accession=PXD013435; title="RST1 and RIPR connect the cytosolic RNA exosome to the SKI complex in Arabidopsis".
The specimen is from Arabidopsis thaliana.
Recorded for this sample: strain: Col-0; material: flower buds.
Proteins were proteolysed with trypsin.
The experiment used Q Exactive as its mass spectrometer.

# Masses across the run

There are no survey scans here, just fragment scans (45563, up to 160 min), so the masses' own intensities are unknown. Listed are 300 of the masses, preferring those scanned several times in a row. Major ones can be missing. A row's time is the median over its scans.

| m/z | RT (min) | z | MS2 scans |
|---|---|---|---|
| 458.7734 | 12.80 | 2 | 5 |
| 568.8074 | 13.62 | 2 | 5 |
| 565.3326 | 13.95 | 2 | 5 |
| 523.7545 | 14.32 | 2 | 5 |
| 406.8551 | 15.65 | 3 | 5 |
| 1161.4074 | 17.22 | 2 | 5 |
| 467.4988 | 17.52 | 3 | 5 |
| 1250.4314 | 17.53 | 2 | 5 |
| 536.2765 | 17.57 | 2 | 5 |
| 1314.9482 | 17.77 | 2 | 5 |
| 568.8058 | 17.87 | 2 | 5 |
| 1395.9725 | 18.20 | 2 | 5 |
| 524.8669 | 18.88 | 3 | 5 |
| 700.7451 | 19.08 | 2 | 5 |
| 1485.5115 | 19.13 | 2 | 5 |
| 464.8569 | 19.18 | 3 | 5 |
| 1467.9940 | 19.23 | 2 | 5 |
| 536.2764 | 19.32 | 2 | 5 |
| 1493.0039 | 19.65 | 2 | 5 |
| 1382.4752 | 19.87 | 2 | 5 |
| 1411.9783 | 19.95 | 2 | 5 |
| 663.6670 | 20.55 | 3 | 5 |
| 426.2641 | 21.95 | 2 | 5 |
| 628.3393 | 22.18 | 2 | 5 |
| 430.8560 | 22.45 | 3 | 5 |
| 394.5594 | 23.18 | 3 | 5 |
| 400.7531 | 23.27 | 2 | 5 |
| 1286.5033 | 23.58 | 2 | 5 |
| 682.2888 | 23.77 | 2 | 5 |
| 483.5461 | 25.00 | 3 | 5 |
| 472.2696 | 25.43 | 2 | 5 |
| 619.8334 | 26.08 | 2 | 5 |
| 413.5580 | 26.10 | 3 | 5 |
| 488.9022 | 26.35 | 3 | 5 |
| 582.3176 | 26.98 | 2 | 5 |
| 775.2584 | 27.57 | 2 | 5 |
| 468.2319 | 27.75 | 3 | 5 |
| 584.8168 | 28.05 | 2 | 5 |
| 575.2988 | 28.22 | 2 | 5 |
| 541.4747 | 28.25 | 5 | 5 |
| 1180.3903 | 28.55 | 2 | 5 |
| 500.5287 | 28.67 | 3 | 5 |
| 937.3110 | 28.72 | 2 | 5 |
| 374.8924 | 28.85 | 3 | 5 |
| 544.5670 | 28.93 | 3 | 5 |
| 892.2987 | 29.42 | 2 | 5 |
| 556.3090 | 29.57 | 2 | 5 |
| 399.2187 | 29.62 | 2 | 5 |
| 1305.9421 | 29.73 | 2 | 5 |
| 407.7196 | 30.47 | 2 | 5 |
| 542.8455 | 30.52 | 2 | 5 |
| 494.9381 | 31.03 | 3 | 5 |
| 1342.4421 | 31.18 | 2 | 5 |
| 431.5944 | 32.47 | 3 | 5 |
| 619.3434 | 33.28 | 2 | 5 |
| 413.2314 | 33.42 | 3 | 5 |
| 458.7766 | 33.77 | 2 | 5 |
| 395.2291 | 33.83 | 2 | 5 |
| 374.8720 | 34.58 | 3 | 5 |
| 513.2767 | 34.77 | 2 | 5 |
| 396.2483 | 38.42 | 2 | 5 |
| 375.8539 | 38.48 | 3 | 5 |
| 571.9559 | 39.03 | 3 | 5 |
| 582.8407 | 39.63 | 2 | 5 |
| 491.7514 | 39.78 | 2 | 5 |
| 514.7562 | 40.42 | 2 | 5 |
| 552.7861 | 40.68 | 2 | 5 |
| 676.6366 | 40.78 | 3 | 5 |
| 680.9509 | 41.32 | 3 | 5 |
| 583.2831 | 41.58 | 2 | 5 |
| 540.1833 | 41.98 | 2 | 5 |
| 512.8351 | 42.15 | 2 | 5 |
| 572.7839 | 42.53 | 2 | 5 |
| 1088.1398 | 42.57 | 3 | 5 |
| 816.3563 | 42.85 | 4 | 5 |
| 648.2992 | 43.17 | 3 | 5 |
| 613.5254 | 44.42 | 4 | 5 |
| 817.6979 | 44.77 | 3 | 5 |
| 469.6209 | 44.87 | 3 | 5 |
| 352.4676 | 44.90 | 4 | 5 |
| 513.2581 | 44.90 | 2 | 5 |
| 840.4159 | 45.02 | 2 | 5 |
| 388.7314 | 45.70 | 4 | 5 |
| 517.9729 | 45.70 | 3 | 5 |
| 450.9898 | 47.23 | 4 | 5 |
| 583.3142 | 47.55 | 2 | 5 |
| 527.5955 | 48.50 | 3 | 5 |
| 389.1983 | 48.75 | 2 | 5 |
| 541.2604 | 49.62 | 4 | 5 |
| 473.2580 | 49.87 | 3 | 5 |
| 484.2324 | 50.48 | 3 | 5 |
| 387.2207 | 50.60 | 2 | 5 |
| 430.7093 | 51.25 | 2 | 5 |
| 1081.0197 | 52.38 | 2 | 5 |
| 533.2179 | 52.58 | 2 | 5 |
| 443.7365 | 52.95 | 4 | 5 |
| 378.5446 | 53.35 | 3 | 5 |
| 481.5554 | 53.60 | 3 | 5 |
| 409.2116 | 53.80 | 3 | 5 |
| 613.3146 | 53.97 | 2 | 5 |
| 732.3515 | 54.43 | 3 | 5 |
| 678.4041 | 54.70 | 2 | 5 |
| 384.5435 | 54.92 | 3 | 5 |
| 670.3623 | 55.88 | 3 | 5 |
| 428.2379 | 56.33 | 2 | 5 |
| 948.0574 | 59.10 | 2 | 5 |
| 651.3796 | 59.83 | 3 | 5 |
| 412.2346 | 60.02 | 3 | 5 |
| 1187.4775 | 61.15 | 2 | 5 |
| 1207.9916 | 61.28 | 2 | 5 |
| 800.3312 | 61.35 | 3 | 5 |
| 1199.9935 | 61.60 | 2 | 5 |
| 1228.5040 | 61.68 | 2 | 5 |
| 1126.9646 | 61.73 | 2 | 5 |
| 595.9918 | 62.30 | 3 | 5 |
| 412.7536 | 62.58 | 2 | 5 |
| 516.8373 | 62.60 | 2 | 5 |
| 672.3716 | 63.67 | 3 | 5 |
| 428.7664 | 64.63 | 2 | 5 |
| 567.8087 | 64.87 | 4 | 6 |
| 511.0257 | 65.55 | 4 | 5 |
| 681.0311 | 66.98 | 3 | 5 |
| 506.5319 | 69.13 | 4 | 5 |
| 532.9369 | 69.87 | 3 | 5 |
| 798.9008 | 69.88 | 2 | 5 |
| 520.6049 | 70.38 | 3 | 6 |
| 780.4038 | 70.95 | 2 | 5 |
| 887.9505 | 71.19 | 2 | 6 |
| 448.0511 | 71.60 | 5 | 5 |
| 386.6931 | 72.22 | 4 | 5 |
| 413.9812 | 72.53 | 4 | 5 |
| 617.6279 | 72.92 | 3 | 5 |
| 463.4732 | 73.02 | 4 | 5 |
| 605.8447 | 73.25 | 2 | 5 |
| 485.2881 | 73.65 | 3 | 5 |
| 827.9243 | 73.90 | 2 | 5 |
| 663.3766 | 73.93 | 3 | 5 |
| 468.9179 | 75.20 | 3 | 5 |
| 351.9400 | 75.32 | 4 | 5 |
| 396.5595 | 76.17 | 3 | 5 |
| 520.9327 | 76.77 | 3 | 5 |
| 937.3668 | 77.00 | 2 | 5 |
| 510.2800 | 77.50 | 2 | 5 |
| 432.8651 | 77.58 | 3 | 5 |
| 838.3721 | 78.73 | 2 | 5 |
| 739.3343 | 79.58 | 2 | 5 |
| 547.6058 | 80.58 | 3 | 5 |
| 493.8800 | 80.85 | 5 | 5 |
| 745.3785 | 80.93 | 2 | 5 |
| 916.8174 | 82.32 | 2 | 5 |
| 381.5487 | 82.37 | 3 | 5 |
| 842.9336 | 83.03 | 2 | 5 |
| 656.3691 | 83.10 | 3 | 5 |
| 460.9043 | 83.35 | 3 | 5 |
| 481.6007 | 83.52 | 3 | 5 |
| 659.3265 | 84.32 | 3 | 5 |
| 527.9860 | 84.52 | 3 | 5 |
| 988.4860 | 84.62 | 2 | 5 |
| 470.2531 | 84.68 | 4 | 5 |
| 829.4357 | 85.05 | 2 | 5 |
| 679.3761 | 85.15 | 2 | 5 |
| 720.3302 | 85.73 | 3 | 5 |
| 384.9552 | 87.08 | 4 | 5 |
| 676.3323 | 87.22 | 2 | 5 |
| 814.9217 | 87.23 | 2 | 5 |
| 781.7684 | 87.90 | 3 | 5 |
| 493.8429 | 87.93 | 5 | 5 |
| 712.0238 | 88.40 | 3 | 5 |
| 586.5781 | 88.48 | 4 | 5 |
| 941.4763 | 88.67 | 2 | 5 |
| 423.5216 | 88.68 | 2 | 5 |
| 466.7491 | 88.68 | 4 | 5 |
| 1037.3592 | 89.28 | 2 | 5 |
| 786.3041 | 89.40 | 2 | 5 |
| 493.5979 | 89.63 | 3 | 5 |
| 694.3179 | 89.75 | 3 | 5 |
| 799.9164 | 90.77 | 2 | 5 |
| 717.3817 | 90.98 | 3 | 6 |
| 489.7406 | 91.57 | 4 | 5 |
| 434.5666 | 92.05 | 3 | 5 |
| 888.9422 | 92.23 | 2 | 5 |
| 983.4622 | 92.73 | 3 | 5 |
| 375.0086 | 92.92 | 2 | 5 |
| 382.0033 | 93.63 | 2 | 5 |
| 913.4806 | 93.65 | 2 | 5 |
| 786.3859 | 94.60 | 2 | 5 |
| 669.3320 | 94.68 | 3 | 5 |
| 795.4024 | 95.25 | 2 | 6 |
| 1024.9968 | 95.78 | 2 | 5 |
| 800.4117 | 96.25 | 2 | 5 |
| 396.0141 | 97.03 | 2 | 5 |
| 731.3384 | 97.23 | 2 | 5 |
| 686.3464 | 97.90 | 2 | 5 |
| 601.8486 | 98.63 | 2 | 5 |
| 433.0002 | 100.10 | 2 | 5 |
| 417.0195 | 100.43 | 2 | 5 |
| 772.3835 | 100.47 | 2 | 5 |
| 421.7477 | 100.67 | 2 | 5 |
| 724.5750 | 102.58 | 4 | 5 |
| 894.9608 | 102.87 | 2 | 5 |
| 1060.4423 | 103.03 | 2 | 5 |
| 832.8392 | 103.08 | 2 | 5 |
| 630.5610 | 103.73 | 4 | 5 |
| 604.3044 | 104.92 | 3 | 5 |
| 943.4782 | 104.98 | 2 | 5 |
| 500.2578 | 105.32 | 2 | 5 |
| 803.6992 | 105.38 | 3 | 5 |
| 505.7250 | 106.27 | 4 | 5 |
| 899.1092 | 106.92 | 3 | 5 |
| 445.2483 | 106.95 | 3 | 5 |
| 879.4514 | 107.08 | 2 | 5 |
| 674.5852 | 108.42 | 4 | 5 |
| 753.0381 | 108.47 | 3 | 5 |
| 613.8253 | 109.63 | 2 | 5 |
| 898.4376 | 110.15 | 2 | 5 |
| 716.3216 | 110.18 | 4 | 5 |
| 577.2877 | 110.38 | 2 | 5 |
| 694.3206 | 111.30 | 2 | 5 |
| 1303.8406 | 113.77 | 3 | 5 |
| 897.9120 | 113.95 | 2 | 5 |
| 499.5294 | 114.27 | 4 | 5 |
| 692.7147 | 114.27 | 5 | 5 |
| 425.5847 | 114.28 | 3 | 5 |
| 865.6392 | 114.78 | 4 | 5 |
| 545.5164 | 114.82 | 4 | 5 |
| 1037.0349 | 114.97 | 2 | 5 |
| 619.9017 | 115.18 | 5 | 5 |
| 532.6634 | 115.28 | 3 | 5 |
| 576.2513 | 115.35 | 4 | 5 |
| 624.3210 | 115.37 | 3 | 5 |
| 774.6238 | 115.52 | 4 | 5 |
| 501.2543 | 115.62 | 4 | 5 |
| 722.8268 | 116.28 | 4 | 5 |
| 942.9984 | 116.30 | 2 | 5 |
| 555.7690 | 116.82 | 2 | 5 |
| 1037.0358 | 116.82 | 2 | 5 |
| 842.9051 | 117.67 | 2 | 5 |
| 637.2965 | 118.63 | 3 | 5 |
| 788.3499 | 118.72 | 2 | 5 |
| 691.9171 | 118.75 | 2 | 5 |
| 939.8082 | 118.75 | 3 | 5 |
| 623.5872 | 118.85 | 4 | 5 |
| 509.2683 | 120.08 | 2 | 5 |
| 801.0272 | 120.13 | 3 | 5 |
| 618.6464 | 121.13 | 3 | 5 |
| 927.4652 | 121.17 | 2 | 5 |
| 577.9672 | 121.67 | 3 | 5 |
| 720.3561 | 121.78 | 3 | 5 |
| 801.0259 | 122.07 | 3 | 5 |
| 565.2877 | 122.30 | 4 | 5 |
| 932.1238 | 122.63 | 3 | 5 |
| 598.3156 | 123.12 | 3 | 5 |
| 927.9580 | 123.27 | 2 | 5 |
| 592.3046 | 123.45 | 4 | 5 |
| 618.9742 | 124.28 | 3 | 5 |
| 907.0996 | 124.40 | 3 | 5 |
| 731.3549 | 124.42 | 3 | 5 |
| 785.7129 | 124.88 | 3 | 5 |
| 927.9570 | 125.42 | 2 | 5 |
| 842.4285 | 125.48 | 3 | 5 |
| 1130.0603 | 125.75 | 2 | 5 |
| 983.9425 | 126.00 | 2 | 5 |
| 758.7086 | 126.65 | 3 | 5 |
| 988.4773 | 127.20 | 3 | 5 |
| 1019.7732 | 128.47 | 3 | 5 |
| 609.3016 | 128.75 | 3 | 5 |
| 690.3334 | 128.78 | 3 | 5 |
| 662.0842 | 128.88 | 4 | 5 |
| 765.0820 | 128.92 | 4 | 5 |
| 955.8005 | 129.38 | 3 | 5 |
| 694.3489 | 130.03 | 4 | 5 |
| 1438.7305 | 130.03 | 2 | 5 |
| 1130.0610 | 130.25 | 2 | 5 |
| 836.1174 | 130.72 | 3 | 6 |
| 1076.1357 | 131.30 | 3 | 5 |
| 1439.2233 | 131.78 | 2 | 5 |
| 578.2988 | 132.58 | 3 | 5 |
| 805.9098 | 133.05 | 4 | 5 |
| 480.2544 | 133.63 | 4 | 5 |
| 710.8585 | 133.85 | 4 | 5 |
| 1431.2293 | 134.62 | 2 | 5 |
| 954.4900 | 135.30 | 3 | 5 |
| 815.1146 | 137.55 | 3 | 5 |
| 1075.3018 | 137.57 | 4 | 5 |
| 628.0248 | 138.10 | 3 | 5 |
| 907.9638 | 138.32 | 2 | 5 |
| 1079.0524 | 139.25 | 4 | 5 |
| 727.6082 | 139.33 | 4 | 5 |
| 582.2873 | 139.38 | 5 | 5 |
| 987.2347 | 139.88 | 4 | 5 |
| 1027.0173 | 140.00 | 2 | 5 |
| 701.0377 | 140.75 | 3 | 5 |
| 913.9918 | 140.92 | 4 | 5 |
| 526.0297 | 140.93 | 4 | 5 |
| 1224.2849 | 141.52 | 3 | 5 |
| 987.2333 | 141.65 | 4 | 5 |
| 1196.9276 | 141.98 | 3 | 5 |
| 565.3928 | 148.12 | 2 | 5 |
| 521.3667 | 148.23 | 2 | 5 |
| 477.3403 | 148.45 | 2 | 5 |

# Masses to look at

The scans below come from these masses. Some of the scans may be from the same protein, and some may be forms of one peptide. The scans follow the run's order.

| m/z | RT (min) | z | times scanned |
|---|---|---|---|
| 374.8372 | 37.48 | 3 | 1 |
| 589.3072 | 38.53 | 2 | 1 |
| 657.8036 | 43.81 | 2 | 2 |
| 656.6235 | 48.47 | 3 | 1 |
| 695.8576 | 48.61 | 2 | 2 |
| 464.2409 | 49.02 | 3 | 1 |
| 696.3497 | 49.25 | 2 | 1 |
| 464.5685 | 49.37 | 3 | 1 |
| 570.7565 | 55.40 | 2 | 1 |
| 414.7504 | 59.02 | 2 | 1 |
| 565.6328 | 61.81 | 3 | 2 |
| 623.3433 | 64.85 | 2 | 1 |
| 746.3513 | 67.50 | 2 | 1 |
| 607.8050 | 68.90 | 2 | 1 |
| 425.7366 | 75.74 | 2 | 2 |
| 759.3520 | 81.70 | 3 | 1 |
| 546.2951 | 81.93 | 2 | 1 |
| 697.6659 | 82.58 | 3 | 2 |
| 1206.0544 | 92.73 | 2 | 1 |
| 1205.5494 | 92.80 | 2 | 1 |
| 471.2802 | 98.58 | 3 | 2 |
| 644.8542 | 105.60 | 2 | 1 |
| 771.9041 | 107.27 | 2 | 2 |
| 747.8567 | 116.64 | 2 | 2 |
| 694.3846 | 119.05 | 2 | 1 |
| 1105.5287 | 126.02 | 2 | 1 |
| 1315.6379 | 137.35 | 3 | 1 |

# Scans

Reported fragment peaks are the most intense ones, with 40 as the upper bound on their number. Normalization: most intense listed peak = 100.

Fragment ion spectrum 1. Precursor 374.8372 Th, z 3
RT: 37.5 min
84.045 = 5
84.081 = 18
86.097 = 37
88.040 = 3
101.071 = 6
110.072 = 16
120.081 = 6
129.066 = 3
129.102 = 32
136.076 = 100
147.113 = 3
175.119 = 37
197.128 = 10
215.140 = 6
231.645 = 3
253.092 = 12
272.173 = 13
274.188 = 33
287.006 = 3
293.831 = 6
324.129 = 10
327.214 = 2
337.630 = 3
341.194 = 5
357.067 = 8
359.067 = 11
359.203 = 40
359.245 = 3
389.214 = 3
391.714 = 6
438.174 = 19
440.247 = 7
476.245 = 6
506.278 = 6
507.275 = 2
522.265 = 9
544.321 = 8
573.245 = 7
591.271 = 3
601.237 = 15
Rank 1: DHANYYSPR, very strong, 99%
Protein: Alpha-xylosidase 1 (XYL1, Q9S7Y7)
Ions assigned: a1 (88.040), immonium H (110.072), immonium Y (136.076), y1 (175.119), b2 (253.092), y2 (272.173), b3 (324.129), y3-H2O (341.194), y3 (359.203), b4 (438.174), y4 (522.265), a5 (573.245), b5 (601.237)

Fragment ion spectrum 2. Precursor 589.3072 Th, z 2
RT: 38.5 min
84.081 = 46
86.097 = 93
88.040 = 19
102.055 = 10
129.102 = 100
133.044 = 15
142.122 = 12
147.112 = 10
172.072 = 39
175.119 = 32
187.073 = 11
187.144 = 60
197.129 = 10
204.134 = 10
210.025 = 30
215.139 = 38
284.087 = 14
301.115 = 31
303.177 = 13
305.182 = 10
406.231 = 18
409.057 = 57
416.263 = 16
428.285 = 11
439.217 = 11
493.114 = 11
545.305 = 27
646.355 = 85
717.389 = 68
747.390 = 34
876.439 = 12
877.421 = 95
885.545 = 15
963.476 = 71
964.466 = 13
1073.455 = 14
Rank 1: LTSENNITTGK, very strong, 99%
Protein: CTP synthase (CTPS4, Q0WRY1)
Ions assigned: immonium K-NH3 (84.081), immonium L/I (86.097), immonium E (102.055), y1-H2O (129.102), y1 (147.112), a2 (187.144), b2-H2O (197.129), y2 (204.134), b2 (215.139), y3 (305.182), y4 (406.231), y7 (747.390), y8 (876.439), y9 (963.476)
Probably co-isolated: NGEC(cam)ATELQR/2 at m/z 589.27, with b2 (172.072), y1 (175.119), b3 (301.115), y2 (303.177), y3 (416.263), y4 (545.305), y5 (646.355), y6 (717.389), y7 (877.421)

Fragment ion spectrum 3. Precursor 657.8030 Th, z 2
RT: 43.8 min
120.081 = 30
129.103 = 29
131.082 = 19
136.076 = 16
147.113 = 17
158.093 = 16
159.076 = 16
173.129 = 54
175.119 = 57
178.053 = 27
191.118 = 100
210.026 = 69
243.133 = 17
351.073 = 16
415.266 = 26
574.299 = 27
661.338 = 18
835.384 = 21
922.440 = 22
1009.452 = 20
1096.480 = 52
Rank 1: AFSSSSSSPAMQK, very strong, 99%
Protein: Methyltransferase type 12 domain-containing protein (At3g05100, A0A384KRQ5)
Ions assigned: immonium F (120.081), y1-H2O (129.103), y1 (147.113), a2 (191.118), y5 (574.299), y6 (661.338), y8 (835.384), y9 (922.440), y10 (1009.452), y11 (1096.480)

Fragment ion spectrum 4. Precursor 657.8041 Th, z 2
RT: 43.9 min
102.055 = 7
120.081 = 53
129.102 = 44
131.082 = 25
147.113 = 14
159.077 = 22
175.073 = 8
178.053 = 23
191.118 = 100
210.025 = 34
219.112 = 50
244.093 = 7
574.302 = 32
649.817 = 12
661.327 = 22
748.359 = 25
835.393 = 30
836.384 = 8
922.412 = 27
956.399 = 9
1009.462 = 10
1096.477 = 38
Same precursor as scan 3 and at about the same time. The peaks in common include that scan's y1, y5, y6, y8, y10 and y11.
Rank 1: AFSSSSSSPAMQK, very strong, 99%
Protein: Methyltransferase type 12 domain-containing protein (At3g05100, A0A384KRQ5)
Ions assigned: immonium F (120.081), y1-H2O (129.102), y1 (147.113), a2 (191.118), b2 (219.112), y5 (574.302), y6 (661.327), y7 (748.359), y8 (835.393), y9 (922.412), y10 (1009.462), y11 (1096.477)

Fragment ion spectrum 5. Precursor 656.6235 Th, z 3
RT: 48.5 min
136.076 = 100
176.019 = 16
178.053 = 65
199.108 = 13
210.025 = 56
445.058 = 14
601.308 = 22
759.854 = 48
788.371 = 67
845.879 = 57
Rank 1: GGYDGPSQGRGGYDGPSQGR, weak, 60%
Protein: T4O12.22 (Q9LQR7), if the peptide is right
Ions assigned: immonium Y (136.076), y6 (601.308), y15++ (759.854), y16++ (788.371), y17++ (845.879)

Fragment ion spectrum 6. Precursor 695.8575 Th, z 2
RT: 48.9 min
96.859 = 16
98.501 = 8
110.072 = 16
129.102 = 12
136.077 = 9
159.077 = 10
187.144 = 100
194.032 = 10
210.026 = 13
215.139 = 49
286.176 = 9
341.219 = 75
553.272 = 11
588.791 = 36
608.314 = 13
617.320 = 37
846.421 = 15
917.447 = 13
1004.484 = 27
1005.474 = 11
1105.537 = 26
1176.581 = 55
Rank 1: TIATSATHYNGVR, very strong, 99%
Protein: Alpha-xylosidase 1 (XYL1, Q9S7Y7)
Ions assigned: immonium H (110.072), immonium Y (136.077), internal SA (159.077), a2 (187.144), b2 (215.139), b3 (286.176), y10++ (553.272), y11++ (588.791), y5 (608.314), y7 (846.421), y9 (1004.484), y10 (1105.537), y11 (1176.581)

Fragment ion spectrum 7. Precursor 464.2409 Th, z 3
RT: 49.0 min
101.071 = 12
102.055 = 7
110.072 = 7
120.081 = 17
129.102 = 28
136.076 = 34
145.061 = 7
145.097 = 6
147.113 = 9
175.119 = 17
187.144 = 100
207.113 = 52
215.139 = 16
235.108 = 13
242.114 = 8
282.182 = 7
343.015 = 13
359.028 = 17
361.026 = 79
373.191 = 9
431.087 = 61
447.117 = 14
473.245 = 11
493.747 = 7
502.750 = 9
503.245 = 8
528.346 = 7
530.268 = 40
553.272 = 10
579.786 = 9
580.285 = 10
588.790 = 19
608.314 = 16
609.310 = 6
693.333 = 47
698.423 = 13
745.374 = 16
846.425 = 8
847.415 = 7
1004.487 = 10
Same neutral mass as scan 6, in a different charge state and at about the same time. Shared peaks include scan 6's b2, y5, y7, y9, y10++ and y11++.
Rank 1: TIATSATHYNGVR, very strong, 99%
Protein: Alpha-xylosidase 1 (XYL1, Q9S7Y7)
Ions assigned: immonium H (110.072), immonium Y (136.076), y1 (175.119), a2 (187.144), b2 (215.139), y6++ (373.191), y9-H2O++ (493.747), y9++ (502.750), y10++ (553.272), y11-H2O++ (579.786), y11-H2O++ 13C (580.285), y11++ (588.790), y5 (608.314), y6 (745.374), y7 (846.425), y9 (1004.487)

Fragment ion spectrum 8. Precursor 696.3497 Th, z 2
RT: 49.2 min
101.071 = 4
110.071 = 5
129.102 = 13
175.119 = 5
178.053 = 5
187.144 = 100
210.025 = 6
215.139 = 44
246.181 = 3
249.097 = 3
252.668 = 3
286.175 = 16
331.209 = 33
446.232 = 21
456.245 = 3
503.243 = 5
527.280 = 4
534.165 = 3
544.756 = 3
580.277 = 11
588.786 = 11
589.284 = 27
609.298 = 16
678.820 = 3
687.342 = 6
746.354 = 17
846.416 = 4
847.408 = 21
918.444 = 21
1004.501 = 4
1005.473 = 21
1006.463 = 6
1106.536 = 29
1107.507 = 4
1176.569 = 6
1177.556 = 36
Compared with scan 7, this peptide measures about 0.98 Da heavier. The peaks in common include scan 7's b2 and y1. Moved by the same mass, divided by the ion's charge: that scan's y5 to 609.298, y6 to 746.354, y7 to 847.408, y9 to 1005.473, y9++ to 503.243.
Rank 1: TIATSATHYN(deam)GVR, very strong, 99%
Protein: Alpha-xylosidase 1 (XYL1, Q9S7Y7)
Ions assigned: immonium H (110.071), y1 (175.119), a2 (187.144), b2 (215.139), b3 (286.175), y3 (331.209), y4 (446.232), b5-H2O (456.245), y9++ (503.243), b6-H2O (527.280), y10-H2O++ (544.756), y11-H2O++ (580.277), y11++ (589.284), y5 (609.298), prec-H2O++ (687.342), y6 (746.354), y7 (847.408), y8 (918.444), y9 (1005.473), y10 (1106.536), y11 (1177.556)

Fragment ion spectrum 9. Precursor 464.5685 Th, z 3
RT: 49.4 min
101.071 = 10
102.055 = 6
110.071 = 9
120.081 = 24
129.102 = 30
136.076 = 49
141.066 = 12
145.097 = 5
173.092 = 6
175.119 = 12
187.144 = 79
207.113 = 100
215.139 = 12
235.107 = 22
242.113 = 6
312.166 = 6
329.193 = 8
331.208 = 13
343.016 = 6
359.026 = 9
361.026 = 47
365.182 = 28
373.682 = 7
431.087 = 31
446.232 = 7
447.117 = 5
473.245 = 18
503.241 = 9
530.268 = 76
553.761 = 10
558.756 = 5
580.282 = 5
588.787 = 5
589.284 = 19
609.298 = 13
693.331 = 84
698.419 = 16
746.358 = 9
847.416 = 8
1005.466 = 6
Same neutral mass as scan 8, at another charge and at about the same time. Recurring here: that scan's y1, y3, y4, y5, y6, y9, y9++ and y11++.
Rank 1: TIATSATHYN(deam)GVR, very strong, 99%
Protein: Alpha-xylosidase 1 (XYL1, Q9S7Y7)
Ions assigned: immonium H (110.071), immonium Y (136.076), y1 (175.119), a2 (187.144), b2 (215.139), y3 (331.208), y6++ (373.682), y4 (446.232), y9++ (503.241), y10++ (553.761), y11-H2O++ (580.282), y11++ (589.284), y5 (609.298), y6 (746.358), y9 (1005.466)

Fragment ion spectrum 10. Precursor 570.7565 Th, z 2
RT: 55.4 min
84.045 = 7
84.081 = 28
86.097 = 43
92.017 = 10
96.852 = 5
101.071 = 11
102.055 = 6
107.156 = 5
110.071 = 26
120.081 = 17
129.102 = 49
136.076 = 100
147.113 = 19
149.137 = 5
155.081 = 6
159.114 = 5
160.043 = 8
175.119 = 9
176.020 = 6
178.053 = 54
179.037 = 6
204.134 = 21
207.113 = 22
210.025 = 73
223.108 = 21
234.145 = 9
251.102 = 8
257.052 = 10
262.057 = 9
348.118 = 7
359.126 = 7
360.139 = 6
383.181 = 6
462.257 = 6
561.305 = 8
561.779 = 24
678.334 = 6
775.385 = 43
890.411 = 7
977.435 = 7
Rank 1: YSDPTDLDSK, very strong, 99%
Protein: ER membrane protein complex subunit 10 (At1g65270, A0A654EWV8)
Ions assigned: immonium K-NH3 (84.081), immonium L/I (86.097), y1-H2O (129.102), immonium Y (136.076), y1 (147.113), a2 (223.108), y2 (234.145), b2 (251.102), b3-H2O (348.118), y4 (462.257), y6 (678.334), y7 (775.385), y8 (890.411), y9 (977.435)

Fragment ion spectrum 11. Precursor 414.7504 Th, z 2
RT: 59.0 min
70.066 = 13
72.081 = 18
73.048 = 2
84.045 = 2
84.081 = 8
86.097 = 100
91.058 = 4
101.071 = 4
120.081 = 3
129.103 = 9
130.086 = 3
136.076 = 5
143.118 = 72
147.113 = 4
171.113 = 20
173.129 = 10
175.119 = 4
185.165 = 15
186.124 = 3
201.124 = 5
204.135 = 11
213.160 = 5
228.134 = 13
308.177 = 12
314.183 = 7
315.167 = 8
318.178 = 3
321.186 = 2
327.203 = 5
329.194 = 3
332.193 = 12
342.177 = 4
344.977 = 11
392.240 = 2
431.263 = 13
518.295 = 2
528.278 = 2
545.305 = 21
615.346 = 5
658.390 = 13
Rank 1: GLLNVQGK, very strong, 99%
Protein: Alpha-xylosidase 1 (XYL1, Q9S7Y7)
Ions assigned: immonium V (72.081), immonium Q-NH3 (84.045), immonium K-NH3 (84.081), immonium L/I (86.097), immonium Q (101.071), y1-H2O (129.103), y1-NH3 (130.086), a2 (143.118), y1 (147.113), b2 (171.113), y2-H2O (186.124), y2 (204.135), internal LN (228.134), y3-H2O (314.183), y3-NH3 (315.167), y6-NH3++ (321.186), internal LNV (327.203), y3 (332.193), internal NVQ (342.177), y4 (431.263), y5-NH3 (528.278), y5 (545.305), y6 (658.390)

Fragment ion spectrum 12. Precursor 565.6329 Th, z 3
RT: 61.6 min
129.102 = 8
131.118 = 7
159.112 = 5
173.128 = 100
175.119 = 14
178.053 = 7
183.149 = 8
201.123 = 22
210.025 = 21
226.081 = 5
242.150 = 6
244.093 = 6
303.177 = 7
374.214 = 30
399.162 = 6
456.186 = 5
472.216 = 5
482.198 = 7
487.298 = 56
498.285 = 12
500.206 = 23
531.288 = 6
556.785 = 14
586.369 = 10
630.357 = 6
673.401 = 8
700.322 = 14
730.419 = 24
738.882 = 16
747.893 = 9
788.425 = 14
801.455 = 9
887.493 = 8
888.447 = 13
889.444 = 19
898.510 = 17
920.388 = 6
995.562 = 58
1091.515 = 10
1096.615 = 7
Rank 1: SLSSSHTPPAGSVLAQR, very strong, 99%
Protein: PQ-loop repeat family protein / transmembrane family protein (AN1_LOCUS10591, A0A654F0S8)
Ions assigned: a2 (173.128), y1 (175.119), b2 (201.123), y2 (303.177), y3 (374.214), internal SSSH (399.162), y4 (487.298), y10++ (498.285), y5 (586.369), y6 (673.401), b7 (700.322), y7 (730.419), y15-H2O++ (738.882), y15++ (747.893), y8 (801.455), y9 (898.510), y10 (995.562), b12-H2O (1091.515), y11 (1096.615)

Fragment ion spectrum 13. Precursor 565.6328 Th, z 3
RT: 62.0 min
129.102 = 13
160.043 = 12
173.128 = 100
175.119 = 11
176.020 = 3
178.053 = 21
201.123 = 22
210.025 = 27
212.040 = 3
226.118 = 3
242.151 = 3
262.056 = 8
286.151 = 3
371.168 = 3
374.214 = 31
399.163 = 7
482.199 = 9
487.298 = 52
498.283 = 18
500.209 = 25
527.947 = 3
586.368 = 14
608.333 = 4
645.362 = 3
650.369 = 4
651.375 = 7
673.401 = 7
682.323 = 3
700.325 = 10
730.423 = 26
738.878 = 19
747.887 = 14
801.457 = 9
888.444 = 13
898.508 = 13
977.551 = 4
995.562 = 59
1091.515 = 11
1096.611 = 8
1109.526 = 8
Same precursor as scan 12 and at about the same time. Recurring here: scan 12's y6, y7, y8, y9, y10, y10++, y11 and y15++.
Rank 1: SLSSSHTPPAGSVLAQR, very strong, 99%
Protein: PQ-loop repeat family protein / transmembrane family protein (AN1_LOCUS10591, A0A654F0S8)
Ions assigned: a2 (173.128), y1 (175.119), b2 (201.123), internal PAG (226.118), y2-NH3 (286.151), y3 (374.214), internal SSSH (399.163), y4 (487.298), y10++ (498.283), y5 (586.368), y12-H2O++ (608.333), y6 (673.401), b7 (700.325), y7 (730.423), y15-H2O++ (738.878), y15++ (747.887), y8 (801.457), y9 (898.508), y10-H2O (977.551), y10 (995.562), b12-H2O (1091.515), y11 (1096.611), b12 (1109.526)

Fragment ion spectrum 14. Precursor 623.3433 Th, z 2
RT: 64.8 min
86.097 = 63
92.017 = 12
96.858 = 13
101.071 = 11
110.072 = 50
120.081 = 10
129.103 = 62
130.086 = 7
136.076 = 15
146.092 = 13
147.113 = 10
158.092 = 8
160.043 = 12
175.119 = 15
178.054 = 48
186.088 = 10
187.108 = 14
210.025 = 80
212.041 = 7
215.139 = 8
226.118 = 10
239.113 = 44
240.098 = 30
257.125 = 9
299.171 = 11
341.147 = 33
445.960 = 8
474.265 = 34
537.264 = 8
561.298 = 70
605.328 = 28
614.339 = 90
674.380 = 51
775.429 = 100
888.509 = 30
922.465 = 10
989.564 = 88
Rank 1: QQTLTISPTTR, very strong, 99%
Protein: Myosin-5 (XI-1, Q39160)
Ions assigned: immonium L/I (86.097), a1 (101.071), y1-NH3 (158.092), y1 (175.119), internal TL (215.139), b2-H2O (239.113), b2-NH3 (240.098), b2 (257.125), b3-NH3 (341.147), y4 (474.265), y5 (561.298), prec-H2O++ (614.339), y6 (674.380), y7 (775.429), y8 (888.509), y9 (989.564)

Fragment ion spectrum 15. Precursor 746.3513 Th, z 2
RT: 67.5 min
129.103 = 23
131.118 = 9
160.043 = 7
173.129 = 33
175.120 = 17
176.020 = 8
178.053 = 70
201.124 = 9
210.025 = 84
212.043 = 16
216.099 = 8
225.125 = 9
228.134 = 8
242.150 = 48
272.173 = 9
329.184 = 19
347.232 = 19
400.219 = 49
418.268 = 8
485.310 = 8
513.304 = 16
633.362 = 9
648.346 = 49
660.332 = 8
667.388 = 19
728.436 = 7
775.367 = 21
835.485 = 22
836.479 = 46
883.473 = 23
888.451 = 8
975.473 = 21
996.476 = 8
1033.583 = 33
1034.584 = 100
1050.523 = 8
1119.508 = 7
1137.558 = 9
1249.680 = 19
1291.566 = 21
Rank 1: SLGDGSSLDSPAETR, very strong, 99%
Protein: Serine/threonine-protein kinase PBL27 (PBL27, Q1PDV6)
Ions assigned: a2 (173.129), y1 (175.120), b2 (201.124), y6 (660.332), y7 (775.367), y8 (888.451), y9 (975.473), y11 (1119.508), y13 (1291.566)
Probably co-isolated: LQSQPTPAPGQLPR/2 at m/z 745.41, with b2 (242.150), y2 (272.173), b3 (329.184), y6 (667.388), y8 (835.485), y10 (1033.583)

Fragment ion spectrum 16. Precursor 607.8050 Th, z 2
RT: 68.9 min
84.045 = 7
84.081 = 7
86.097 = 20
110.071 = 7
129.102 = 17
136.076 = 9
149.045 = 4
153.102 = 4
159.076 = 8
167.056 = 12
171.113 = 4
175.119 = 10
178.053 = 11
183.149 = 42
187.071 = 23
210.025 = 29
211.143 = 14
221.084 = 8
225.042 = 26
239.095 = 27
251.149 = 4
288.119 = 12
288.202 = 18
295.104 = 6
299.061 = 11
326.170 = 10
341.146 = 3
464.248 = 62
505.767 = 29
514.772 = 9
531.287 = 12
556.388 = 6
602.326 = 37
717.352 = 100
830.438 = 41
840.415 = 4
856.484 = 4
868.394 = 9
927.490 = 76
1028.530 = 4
Rank 1: ADTPIDANEIR, very strong, 99%
Protein: T4O12.22 (Q9LQR7)
Ions assigned: immonium E-H2O (84.045), immonium L/I (86.097), a2 (159.076), y1 (175.119), internal PI-CO (183.149), b2 (187.071), internal PI (211.143), b3 (288.119), y2 (288.202), internal PID (326.170), y8++ (464.248), y9-H2O++ (505.767), y9++ (514.772), y4 (531.287), y5 (602.326), y6 (717.352), y7 (830.438), y8 (927.490), y9 (1028.530)

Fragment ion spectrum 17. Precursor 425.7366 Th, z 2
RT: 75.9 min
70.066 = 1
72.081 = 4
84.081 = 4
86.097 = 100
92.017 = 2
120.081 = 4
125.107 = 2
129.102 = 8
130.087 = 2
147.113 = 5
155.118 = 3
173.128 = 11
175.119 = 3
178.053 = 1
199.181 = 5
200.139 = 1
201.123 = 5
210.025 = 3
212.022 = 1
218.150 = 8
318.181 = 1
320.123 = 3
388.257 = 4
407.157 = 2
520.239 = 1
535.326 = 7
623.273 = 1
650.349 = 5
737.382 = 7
Rank 1: LSDFGLAK, weak, 45%; else ISDFGLAK, weak, 45%
These differ only by I and L, which have the same mass.
Protein: Serine/threonine-protein kinase PBL27 (PBL27, Q1PDV6) (or a close relative)
Ions assigned for the leading candidate: immonium K-NH3 (84.081), immonium L/I (86.097), immonium F (120.081), y1-H2O (129.102), y1-NH3 (130.087), y1 (147.113), a2 (173.128), y2-H2O (200.139), b2 (201.123), y2 (218.150), internal FGL (318.181), internal DFG (320.123), y4 (388.257), internal SDFG (407.157), b5 (520.239), y5 (535.326), y6 (650.349), y7 (737.382)

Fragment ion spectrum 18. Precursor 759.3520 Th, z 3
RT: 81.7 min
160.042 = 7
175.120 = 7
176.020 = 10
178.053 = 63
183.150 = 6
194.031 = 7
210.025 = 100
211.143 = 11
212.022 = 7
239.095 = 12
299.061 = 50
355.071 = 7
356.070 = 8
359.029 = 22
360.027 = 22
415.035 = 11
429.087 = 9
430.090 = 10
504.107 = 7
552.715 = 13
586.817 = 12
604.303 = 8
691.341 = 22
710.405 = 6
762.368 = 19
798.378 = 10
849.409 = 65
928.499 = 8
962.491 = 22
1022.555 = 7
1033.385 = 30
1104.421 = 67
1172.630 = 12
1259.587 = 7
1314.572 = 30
Rank 1: (ac)-MESRNDEEAPLISASGEDRK, strong, 90%
Protein: UNC93-like protein 3 (At3g09470, Q94AA1)
Ions assigned: internal PL-CO (183.150), internal PL (211.143), b9++ (552.715), y11++ (586.817), y5 (604.303), y6 (691.341), y7 (762.368), y8 (849.409), y9 (962.491), b8 (1033.385), b9 (1104.421), y11 (1172.630), b11 (1314.572)

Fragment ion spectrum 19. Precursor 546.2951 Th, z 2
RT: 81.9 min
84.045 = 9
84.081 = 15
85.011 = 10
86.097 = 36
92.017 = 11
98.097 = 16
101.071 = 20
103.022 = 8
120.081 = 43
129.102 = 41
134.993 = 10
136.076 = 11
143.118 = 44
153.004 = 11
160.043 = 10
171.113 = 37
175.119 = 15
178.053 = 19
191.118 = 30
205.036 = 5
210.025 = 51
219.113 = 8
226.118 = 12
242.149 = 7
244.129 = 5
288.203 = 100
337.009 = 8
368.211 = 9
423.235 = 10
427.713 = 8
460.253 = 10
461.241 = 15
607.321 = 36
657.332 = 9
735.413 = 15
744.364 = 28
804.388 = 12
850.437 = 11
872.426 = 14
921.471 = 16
Rank 1: GLADKFGDLR, very strong, 99%
Protein: Pyruvate dehydrogenase E1 component subunit beta-2, chloroplastic (PDH-E1 BETA, Q9C6Z3) (or a close relative)
Ions assigned: immonium K-NH3 (84.081), immonium L/I (86.097), immonium F (120.081), a2 (143.118), b2 (171.113), y1 (175.119), b3 (242.149), internal DK (244.129), y2 (288.203), y6++ (368.211), y4 (460.253), y8++ (461.241), y5 (607.321), y6 (735.413), b8 (804.388), y7 (850.437), y8 (921.471)

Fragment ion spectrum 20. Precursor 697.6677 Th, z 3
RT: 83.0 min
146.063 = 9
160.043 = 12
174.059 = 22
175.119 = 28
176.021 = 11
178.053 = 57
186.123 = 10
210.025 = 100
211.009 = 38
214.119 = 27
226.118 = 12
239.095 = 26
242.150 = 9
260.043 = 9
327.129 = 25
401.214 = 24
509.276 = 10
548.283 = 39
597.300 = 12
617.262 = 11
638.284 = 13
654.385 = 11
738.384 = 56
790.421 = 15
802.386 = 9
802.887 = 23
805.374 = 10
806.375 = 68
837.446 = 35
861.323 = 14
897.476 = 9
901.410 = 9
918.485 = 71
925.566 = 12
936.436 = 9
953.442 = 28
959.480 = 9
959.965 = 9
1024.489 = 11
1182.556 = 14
Rank 1: (ac)-MEGKEEDVNVGANKFPER, very strong, 99%
Protein: Probable aquaporin PIP1-5 (PIP1-5, Q8LAA6)
Ions assigned: a1 (146.063), b1 (174.059), y1 (175.119), y3 (401.214), y9++ (509.276), y4 (548.283), b5 (617.262), y6 (790.421), y14++ (802.386), b7 (861.323), y8 (918.485), y17++ (959.480)

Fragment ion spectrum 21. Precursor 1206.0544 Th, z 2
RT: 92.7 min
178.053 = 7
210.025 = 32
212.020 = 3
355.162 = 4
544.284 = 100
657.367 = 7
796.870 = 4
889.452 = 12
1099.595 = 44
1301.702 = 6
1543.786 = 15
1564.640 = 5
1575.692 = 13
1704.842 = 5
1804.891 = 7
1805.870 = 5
Rank 1: NSSDTTTC(cam)GGQTTPITMIPGSQR as its M+1 isotope, strong, 90%
Protein: PQ-loop repeat family protein / transmembrane family protein (AN1_LOCUS10591, A0A654F0S8)
Ions assigned: y5 (544.284), y6 (657.367), y8 (889.452), y10 (1099.595), y12 (1301.702), y15 (1543.786), y17 (1804.891)

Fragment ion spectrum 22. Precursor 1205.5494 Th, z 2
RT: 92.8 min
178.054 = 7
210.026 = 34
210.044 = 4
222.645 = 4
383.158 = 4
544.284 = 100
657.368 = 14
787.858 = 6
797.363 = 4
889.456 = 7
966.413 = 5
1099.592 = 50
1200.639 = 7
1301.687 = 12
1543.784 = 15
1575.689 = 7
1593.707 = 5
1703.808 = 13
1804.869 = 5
Rank 1: NSSDTTTC(cam)GGQTTPITMIPGSQR, strong, 90%
Protein: PQ-loop repeat family protein / transmembrane family protein (AN1_LOCUS10591, A0A654F0S8)
Ions assigned: y5 (544.284), y6 (657.368), y8 (889.456), y10 (1099.592), y11 (1200.639), y12 (1301.687), y15 (1543.784), y16 (1703.808), y17 (1804.869)

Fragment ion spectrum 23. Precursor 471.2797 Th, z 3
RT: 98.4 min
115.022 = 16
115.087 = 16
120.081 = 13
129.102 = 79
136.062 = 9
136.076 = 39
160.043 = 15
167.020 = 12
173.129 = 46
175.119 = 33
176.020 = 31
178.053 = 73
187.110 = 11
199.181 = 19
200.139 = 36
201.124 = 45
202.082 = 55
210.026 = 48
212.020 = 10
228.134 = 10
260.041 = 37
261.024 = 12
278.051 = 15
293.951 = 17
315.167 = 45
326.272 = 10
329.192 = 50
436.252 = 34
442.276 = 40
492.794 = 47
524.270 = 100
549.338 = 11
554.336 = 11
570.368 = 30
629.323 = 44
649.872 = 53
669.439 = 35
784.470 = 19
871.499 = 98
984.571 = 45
Rank 1: ISNIISDVKIPGR, very strong, 99%
Protein: PQ-loop repeat family protein / transmembrane family protein (AN1_LOCUS10591, A0A654F0S8)
Ions assigned: a2 (173.129), y1 (175.119), internal NI-CO (200.139), b2 (201.124), internal SN (202.082), internal NI (228.134), b3 (315.167), y3 (329.192), y8++ (436.252), y4 (442.276), y9++ (492.794), y10++ (549.338), y5 (570.368), y12++ (649.872), y6 (669.439), y7 (784.470), y8 (871.499), y9 (984.571)

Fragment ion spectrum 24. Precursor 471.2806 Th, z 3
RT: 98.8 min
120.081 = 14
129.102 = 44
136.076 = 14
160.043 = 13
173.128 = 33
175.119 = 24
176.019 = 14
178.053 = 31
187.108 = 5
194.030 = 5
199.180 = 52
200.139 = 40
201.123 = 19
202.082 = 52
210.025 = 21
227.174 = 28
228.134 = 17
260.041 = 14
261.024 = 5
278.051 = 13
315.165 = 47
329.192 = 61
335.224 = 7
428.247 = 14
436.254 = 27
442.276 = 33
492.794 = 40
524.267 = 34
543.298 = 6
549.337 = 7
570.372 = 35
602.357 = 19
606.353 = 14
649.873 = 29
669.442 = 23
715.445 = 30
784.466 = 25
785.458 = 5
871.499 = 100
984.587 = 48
Same precursor as scan 23 and at about the same time. The peaks in common include scan 23's y6, y7, y8, y8++, y9, y9++, y10++ and y12++.
Rank 1: ISNIISDVKIPGR, very strong, 99%
Protein: PQ-loop repeat family protein / transmembrane family protein (AN1_LOCUS10591, A0A654F0S8)
Ions assigned: a2 (173.128), y1 (175.119), internal II-CO (199.180), internal NI-CO (200.139), b2 (201.123), internal SN (202.082), internal II (227.174), internal NI (228.134), b3 (315.165), y3 (329.192), y6++ (335.224), b4 (428.247), y8++ (436.254), y4 (442.276), y9++ (492.794), y10++ (549.337), y5 (570.372), y11++ (606.353), y12++ (649.873), y6 (669.442), y7 (784.466), y8 (871.499), y9 (984.587)

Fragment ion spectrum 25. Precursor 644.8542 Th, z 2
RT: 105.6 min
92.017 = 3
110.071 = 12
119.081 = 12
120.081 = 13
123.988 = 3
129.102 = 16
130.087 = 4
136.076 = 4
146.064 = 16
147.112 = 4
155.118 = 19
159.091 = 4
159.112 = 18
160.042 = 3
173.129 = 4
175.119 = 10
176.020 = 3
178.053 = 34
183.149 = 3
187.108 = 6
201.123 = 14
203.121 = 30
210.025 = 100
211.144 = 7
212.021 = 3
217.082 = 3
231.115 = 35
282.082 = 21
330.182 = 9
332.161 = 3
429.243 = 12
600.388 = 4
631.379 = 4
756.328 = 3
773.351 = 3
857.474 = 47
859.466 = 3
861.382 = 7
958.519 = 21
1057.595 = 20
Rank 1: VMVTPEEIITR as its M+1 isotope, very strong, 99%
Protein: Myosin-5 (XI-1, Q39160)
Ions assigned: y1 (175.119), a2 (203.121), b2 (231.115), b3 (330.182), internal MVT (332.161), y7++ (429.243), y5 (631.379), y7 (857.474), y8 (958.519), y9 (1057.595)

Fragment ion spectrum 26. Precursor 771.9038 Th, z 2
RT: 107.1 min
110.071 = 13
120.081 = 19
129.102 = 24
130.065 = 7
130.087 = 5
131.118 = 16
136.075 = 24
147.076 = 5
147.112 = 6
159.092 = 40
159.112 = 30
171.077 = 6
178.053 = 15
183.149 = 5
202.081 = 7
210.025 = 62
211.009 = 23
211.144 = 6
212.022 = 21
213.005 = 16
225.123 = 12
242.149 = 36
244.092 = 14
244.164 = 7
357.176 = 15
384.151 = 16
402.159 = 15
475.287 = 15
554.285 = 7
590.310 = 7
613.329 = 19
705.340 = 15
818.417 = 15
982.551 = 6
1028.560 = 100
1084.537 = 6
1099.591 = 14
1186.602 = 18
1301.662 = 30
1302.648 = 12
Rank 1: IQDSAPLLDDLQSK, very strong, 99%
Protein: Sucrose transport protein SUC3 (SUC3, O80605)
Ions assigned: y1-H2O (129.102), y1-NH3 (130.087), y1 (147.112), b2-NH3 (225.123), b2 (242.149), b3 (357.176), internal QDSA (402.159), y4 (475.287), y5 (590.310), y6 (705.340), y7 (818.417), y9 (1028.560), y10 (1099.591), y12 (1301.662)

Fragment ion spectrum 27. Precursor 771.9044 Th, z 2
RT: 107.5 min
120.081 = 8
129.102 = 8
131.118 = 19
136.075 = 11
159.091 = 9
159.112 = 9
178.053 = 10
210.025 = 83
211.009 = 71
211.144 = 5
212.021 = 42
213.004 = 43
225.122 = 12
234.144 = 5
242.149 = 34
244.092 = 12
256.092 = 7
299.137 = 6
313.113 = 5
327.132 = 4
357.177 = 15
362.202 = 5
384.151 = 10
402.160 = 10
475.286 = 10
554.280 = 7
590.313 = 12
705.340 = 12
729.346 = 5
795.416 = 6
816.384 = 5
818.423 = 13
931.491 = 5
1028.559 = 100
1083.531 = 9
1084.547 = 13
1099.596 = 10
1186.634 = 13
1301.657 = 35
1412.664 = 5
The same precursor as scan 26 and at about the same time. The peaks in common include scan 26's b3, y4, y5, y6, y7, y9, y10 and y12.
Rank 1: IQDSAPLLDDLQSK, very strong, 99%
Protein: Sucrose transport protein SUC3 (SUC3, O80605)
Ions assigned: y1-H2O (129.102), internal PL (211.144), b2-NH3 (225.122), y2 (234.144), b2 (242.149), internal QD (244.092), b3 (357.177), y3 (362.202), internal QDSA (402.160), y4 (475.286), internal PLLDD (554.280), y5 (590.313), y6 (705.340), y7 (818.423), y9 (1028.559), y10 (1099.596), y11 (1186.634), y12 (1301.657)

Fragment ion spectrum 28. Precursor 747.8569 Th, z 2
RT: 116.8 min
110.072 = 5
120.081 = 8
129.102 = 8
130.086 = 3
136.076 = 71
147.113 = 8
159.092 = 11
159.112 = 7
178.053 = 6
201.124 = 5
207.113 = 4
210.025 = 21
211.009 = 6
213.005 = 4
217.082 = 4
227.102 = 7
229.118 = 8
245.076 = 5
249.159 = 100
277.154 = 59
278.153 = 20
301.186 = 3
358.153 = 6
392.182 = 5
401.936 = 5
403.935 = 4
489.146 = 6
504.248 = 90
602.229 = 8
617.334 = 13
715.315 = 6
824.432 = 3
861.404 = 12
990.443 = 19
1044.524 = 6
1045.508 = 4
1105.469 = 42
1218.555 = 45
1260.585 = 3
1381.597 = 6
Rank 1: LYLDEDELPEMK, very strong, 99%
Protein: Alpha-xylosidase 1 (XYL1, Q9S7Y7)
Ions assigned: y1-H2O (129.102), y1-NH3 (130.086), immonium Y (136.076), y1 (147.113), internal LD-CO (201.124), internal DE-CO (217.082), internal PE (227.102), internal LD (229.118), internal DE (245.076), a2 (249.159), b2 (277.154), y2 (278.153), internal YLD (392.182), internal DEDE (489.146), y4 (504.248), y5 (617.334), y7 (861.404), y8 (990.443), y9 (1105.469), y10 (1218.555)

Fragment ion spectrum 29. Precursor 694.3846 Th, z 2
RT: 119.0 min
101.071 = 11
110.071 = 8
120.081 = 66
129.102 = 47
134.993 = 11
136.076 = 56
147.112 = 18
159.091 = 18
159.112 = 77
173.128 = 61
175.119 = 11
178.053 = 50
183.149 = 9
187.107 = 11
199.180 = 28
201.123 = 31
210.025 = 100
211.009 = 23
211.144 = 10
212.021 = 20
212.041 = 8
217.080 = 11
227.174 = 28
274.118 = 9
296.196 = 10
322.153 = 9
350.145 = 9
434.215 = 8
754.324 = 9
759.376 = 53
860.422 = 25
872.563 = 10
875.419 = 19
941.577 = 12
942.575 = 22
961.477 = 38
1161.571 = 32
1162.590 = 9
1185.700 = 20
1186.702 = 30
Rank 1: ILSLTTPLDVC(cam)R, very strong, 99%
Protein: F-box protein PP2-B11 (PP2B11, Q949S5)
Ions assigned: y1 (175.119), a2 (199.180), b2 (227.174), b3-H2O (296.196), y3 (434.215), y6 (759.376), y7 (860.422), y8 (961.477), y10 (1161.571)

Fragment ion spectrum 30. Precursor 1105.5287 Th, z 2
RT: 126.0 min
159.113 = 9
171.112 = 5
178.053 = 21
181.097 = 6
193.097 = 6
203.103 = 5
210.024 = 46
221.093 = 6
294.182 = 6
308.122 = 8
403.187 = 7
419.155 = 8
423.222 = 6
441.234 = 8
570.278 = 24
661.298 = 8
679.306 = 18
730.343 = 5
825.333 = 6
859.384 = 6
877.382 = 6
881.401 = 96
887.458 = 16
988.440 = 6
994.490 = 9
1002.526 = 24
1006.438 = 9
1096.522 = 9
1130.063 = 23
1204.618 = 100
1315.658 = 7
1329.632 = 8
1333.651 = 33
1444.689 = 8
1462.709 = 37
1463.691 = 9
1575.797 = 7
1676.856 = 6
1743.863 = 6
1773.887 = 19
Rank 1: GYSEPTLEEPLLPEDVTHPS, very strong, 99%
Protein: PQ-loop repeat family protein / transmembrane family protein (AN1_LOCUS10591, A0A654F0S8)
Ions assigned: a2 (193.097), y2 (203.103), b2 (221.093), b3 (308.122), b4-H2O (419.155), internal EPTL (441.234), internal PTLEE (570.278), internal PEDVTH (679.306), b7-H2O (730.343), b8-H2O (859.384), b8 (877.382), y8 (881.401), y16++ (887.458), b9-H2O (988.440), y9 (994.490), b9 (1006.438), prec-H2O++ (1096.522), y11 (1204.618), y12-H2O (1315.658), b12 (1329.632), y12 (1333.651), y13-H2O (1444.689), y13 (1462.709), y14 (1575.797), y15 (1676.856), y16 (1773.887)

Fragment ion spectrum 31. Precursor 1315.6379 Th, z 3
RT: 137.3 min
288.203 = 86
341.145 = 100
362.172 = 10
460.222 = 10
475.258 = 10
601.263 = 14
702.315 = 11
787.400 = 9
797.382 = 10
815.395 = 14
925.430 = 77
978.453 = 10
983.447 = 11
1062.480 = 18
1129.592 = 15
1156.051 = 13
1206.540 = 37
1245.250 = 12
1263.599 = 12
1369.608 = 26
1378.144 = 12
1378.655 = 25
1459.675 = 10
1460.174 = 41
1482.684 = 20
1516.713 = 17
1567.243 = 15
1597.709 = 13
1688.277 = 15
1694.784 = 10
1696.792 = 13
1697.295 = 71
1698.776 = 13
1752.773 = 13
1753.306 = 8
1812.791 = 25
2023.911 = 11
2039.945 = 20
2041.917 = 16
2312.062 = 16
Rank 1: LVPNEPYTLYTEDVSAINLNTDLYGSHPMYMDLR, strong, 90%
Protein: Alpha-xylosidase 1 (XYL1, Q9S7Y7)
Ions assigned: y2 (288.203), internal PNE (341.145), internal PYT (362.172), internal PYTL (475.258), internal PNEPY (601.263), internal PNEPYT (702.315), y7 (925.430), y8 (1062.480), y20++ (1156.051), y10 (1206.540), y11 (1369.608), y24++ (1378.144), y24++ 13C (1378.655), y25++ (1459.675), y12 (1482.684), y13 (1597.709), y29-NH3++ (1688.277), y29++ (1696.792), b30-H2O++ (1697.295), y14 (1698.776), y15 (1812.791), y17 (2039.945)

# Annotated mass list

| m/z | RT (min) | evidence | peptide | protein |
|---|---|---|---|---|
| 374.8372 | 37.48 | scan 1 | DHANYYSPR | XYL1 |
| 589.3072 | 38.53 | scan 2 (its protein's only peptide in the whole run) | LTSENNITTGK | CTPS4 (rests on one peptide) |
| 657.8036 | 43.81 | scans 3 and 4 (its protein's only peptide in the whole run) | AFSSSSSSPAMQK | Methyltransferase type 12 domain-containing protein (A0A384KRQ5) (rests on one peptide) |
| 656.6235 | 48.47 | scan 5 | GGYDGPSQGRGGYDGPSQGR (uncertain) | T4O12.22 (Q9LQR7), if the peptide is right |
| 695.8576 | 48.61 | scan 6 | TIATSATHYNGVR | XYL1 |
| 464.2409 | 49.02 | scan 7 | TIATSATHYNGVR | XYL1 |
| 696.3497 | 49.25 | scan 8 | TIATSATHYN(deam)GVR | XYL1 |
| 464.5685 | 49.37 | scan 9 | TIATSATHYN(deam)GVR | XYL1 |
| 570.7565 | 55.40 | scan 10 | YSDPTDLDSK | ER membrane protein complex subunit 10 (A0A654EWV8) |
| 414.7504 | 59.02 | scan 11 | GLLNVQGK | XYL1 |
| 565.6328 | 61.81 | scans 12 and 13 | SLSSSHTPPAGSVLAQR | PQ-loop repeat family protein / transmembrane family protein (A0A654F0S8) |
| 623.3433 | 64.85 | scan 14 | QQTLTISPTTR | XI-1 |
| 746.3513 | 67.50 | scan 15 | SLGDGSSLDSPAETR | PBL27 |
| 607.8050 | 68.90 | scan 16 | ADTPIDANEIR | T4O12.22 (Q9LQR7) |
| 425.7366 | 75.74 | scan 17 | LSDFGLAK (I or L uncertain) | PBL27 (or a close relative) |
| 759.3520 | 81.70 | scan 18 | (ac)-MESRNDEEAPLISASGEDRK | At3g09470 |
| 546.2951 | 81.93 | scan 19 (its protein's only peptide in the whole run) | GLADKFGDLR | PDH-E1 BETA (or a close relative) (rests on one peptide) |
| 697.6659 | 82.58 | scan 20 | (ac)-MEGKEEDVNVGANKFPER | PIP1-5 |
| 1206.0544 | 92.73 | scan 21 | NSSDTTTC(cam)GGQTTPITMIPGSQR as its M+1 isotope | PQ-loop repeat family protein / transmembrane family protein (A0A654F0S8) |
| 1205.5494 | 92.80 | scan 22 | NSSDTTTC(cam)GGQTTPITMIPGSQR | PQ-loop repeat family protein / transmembrane family protein (A0A654F0S8) |
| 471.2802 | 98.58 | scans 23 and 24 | ISNIISDVKIPGR | PQ-loop repeat family protein / transmembrane family protein (A0A654F0S8) |
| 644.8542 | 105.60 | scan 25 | VMVTPEEIITR as its M+1 isotope | XI-1 |
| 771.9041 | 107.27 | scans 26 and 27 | IQDSAPLLDDLQSK | SUC3 |
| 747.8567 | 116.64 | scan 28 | LYLDEDELPEMK | XYL1 |
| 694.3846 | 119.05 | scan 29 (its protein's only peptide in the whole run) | ILSLTTPLDVC(cam)R | PP2B11 (rests on one peptide) |
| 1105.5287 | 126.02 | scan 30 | GYSEPTLEEPLLPEDVTHPS | PQ-loop repeat family protein / transmembrane family protein (A0A654F0S8) |
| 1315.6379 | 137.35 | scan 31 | LVPNEPYTLYTEDVSAINLNTDLYGSHPMYMDLR | XYL1 |

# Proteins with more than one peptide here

- Scans 1, 6, 7, 8, 9, 11, 28 and 31: 5 peptides of Alpha-xylosidase 1 (XYL1, Q9S7Y7). These scans cover residues 191-224, 502-514, 533-540, 620-628 and 791-802 of its 915 residues.
- Scans 12, 13, 21, 22, 23, 24 and 30: 4 peptides of PQ-loop repeat family protein / transmembrane family protein (AN1_LOCUS10591, A0A654F0S8). These scans cover residues 113-125, 128-150, 165-181 and 185-204 of its 380 residues.
- Scans 14 and 25: 2 peptides of Myosin-5 (XI-1, Q39160). These scans cover residues 373-383 and 1046-1056 of its 1520 residues.
- Scans 15 and 17: 2 peptides of Serine/threonine-protein kinase PBL27 (PBL27, Q1PDV6). These scans cover residues 226-233 and 392-406 of its 513 residues. 1 of the peptides could also come from a close relative.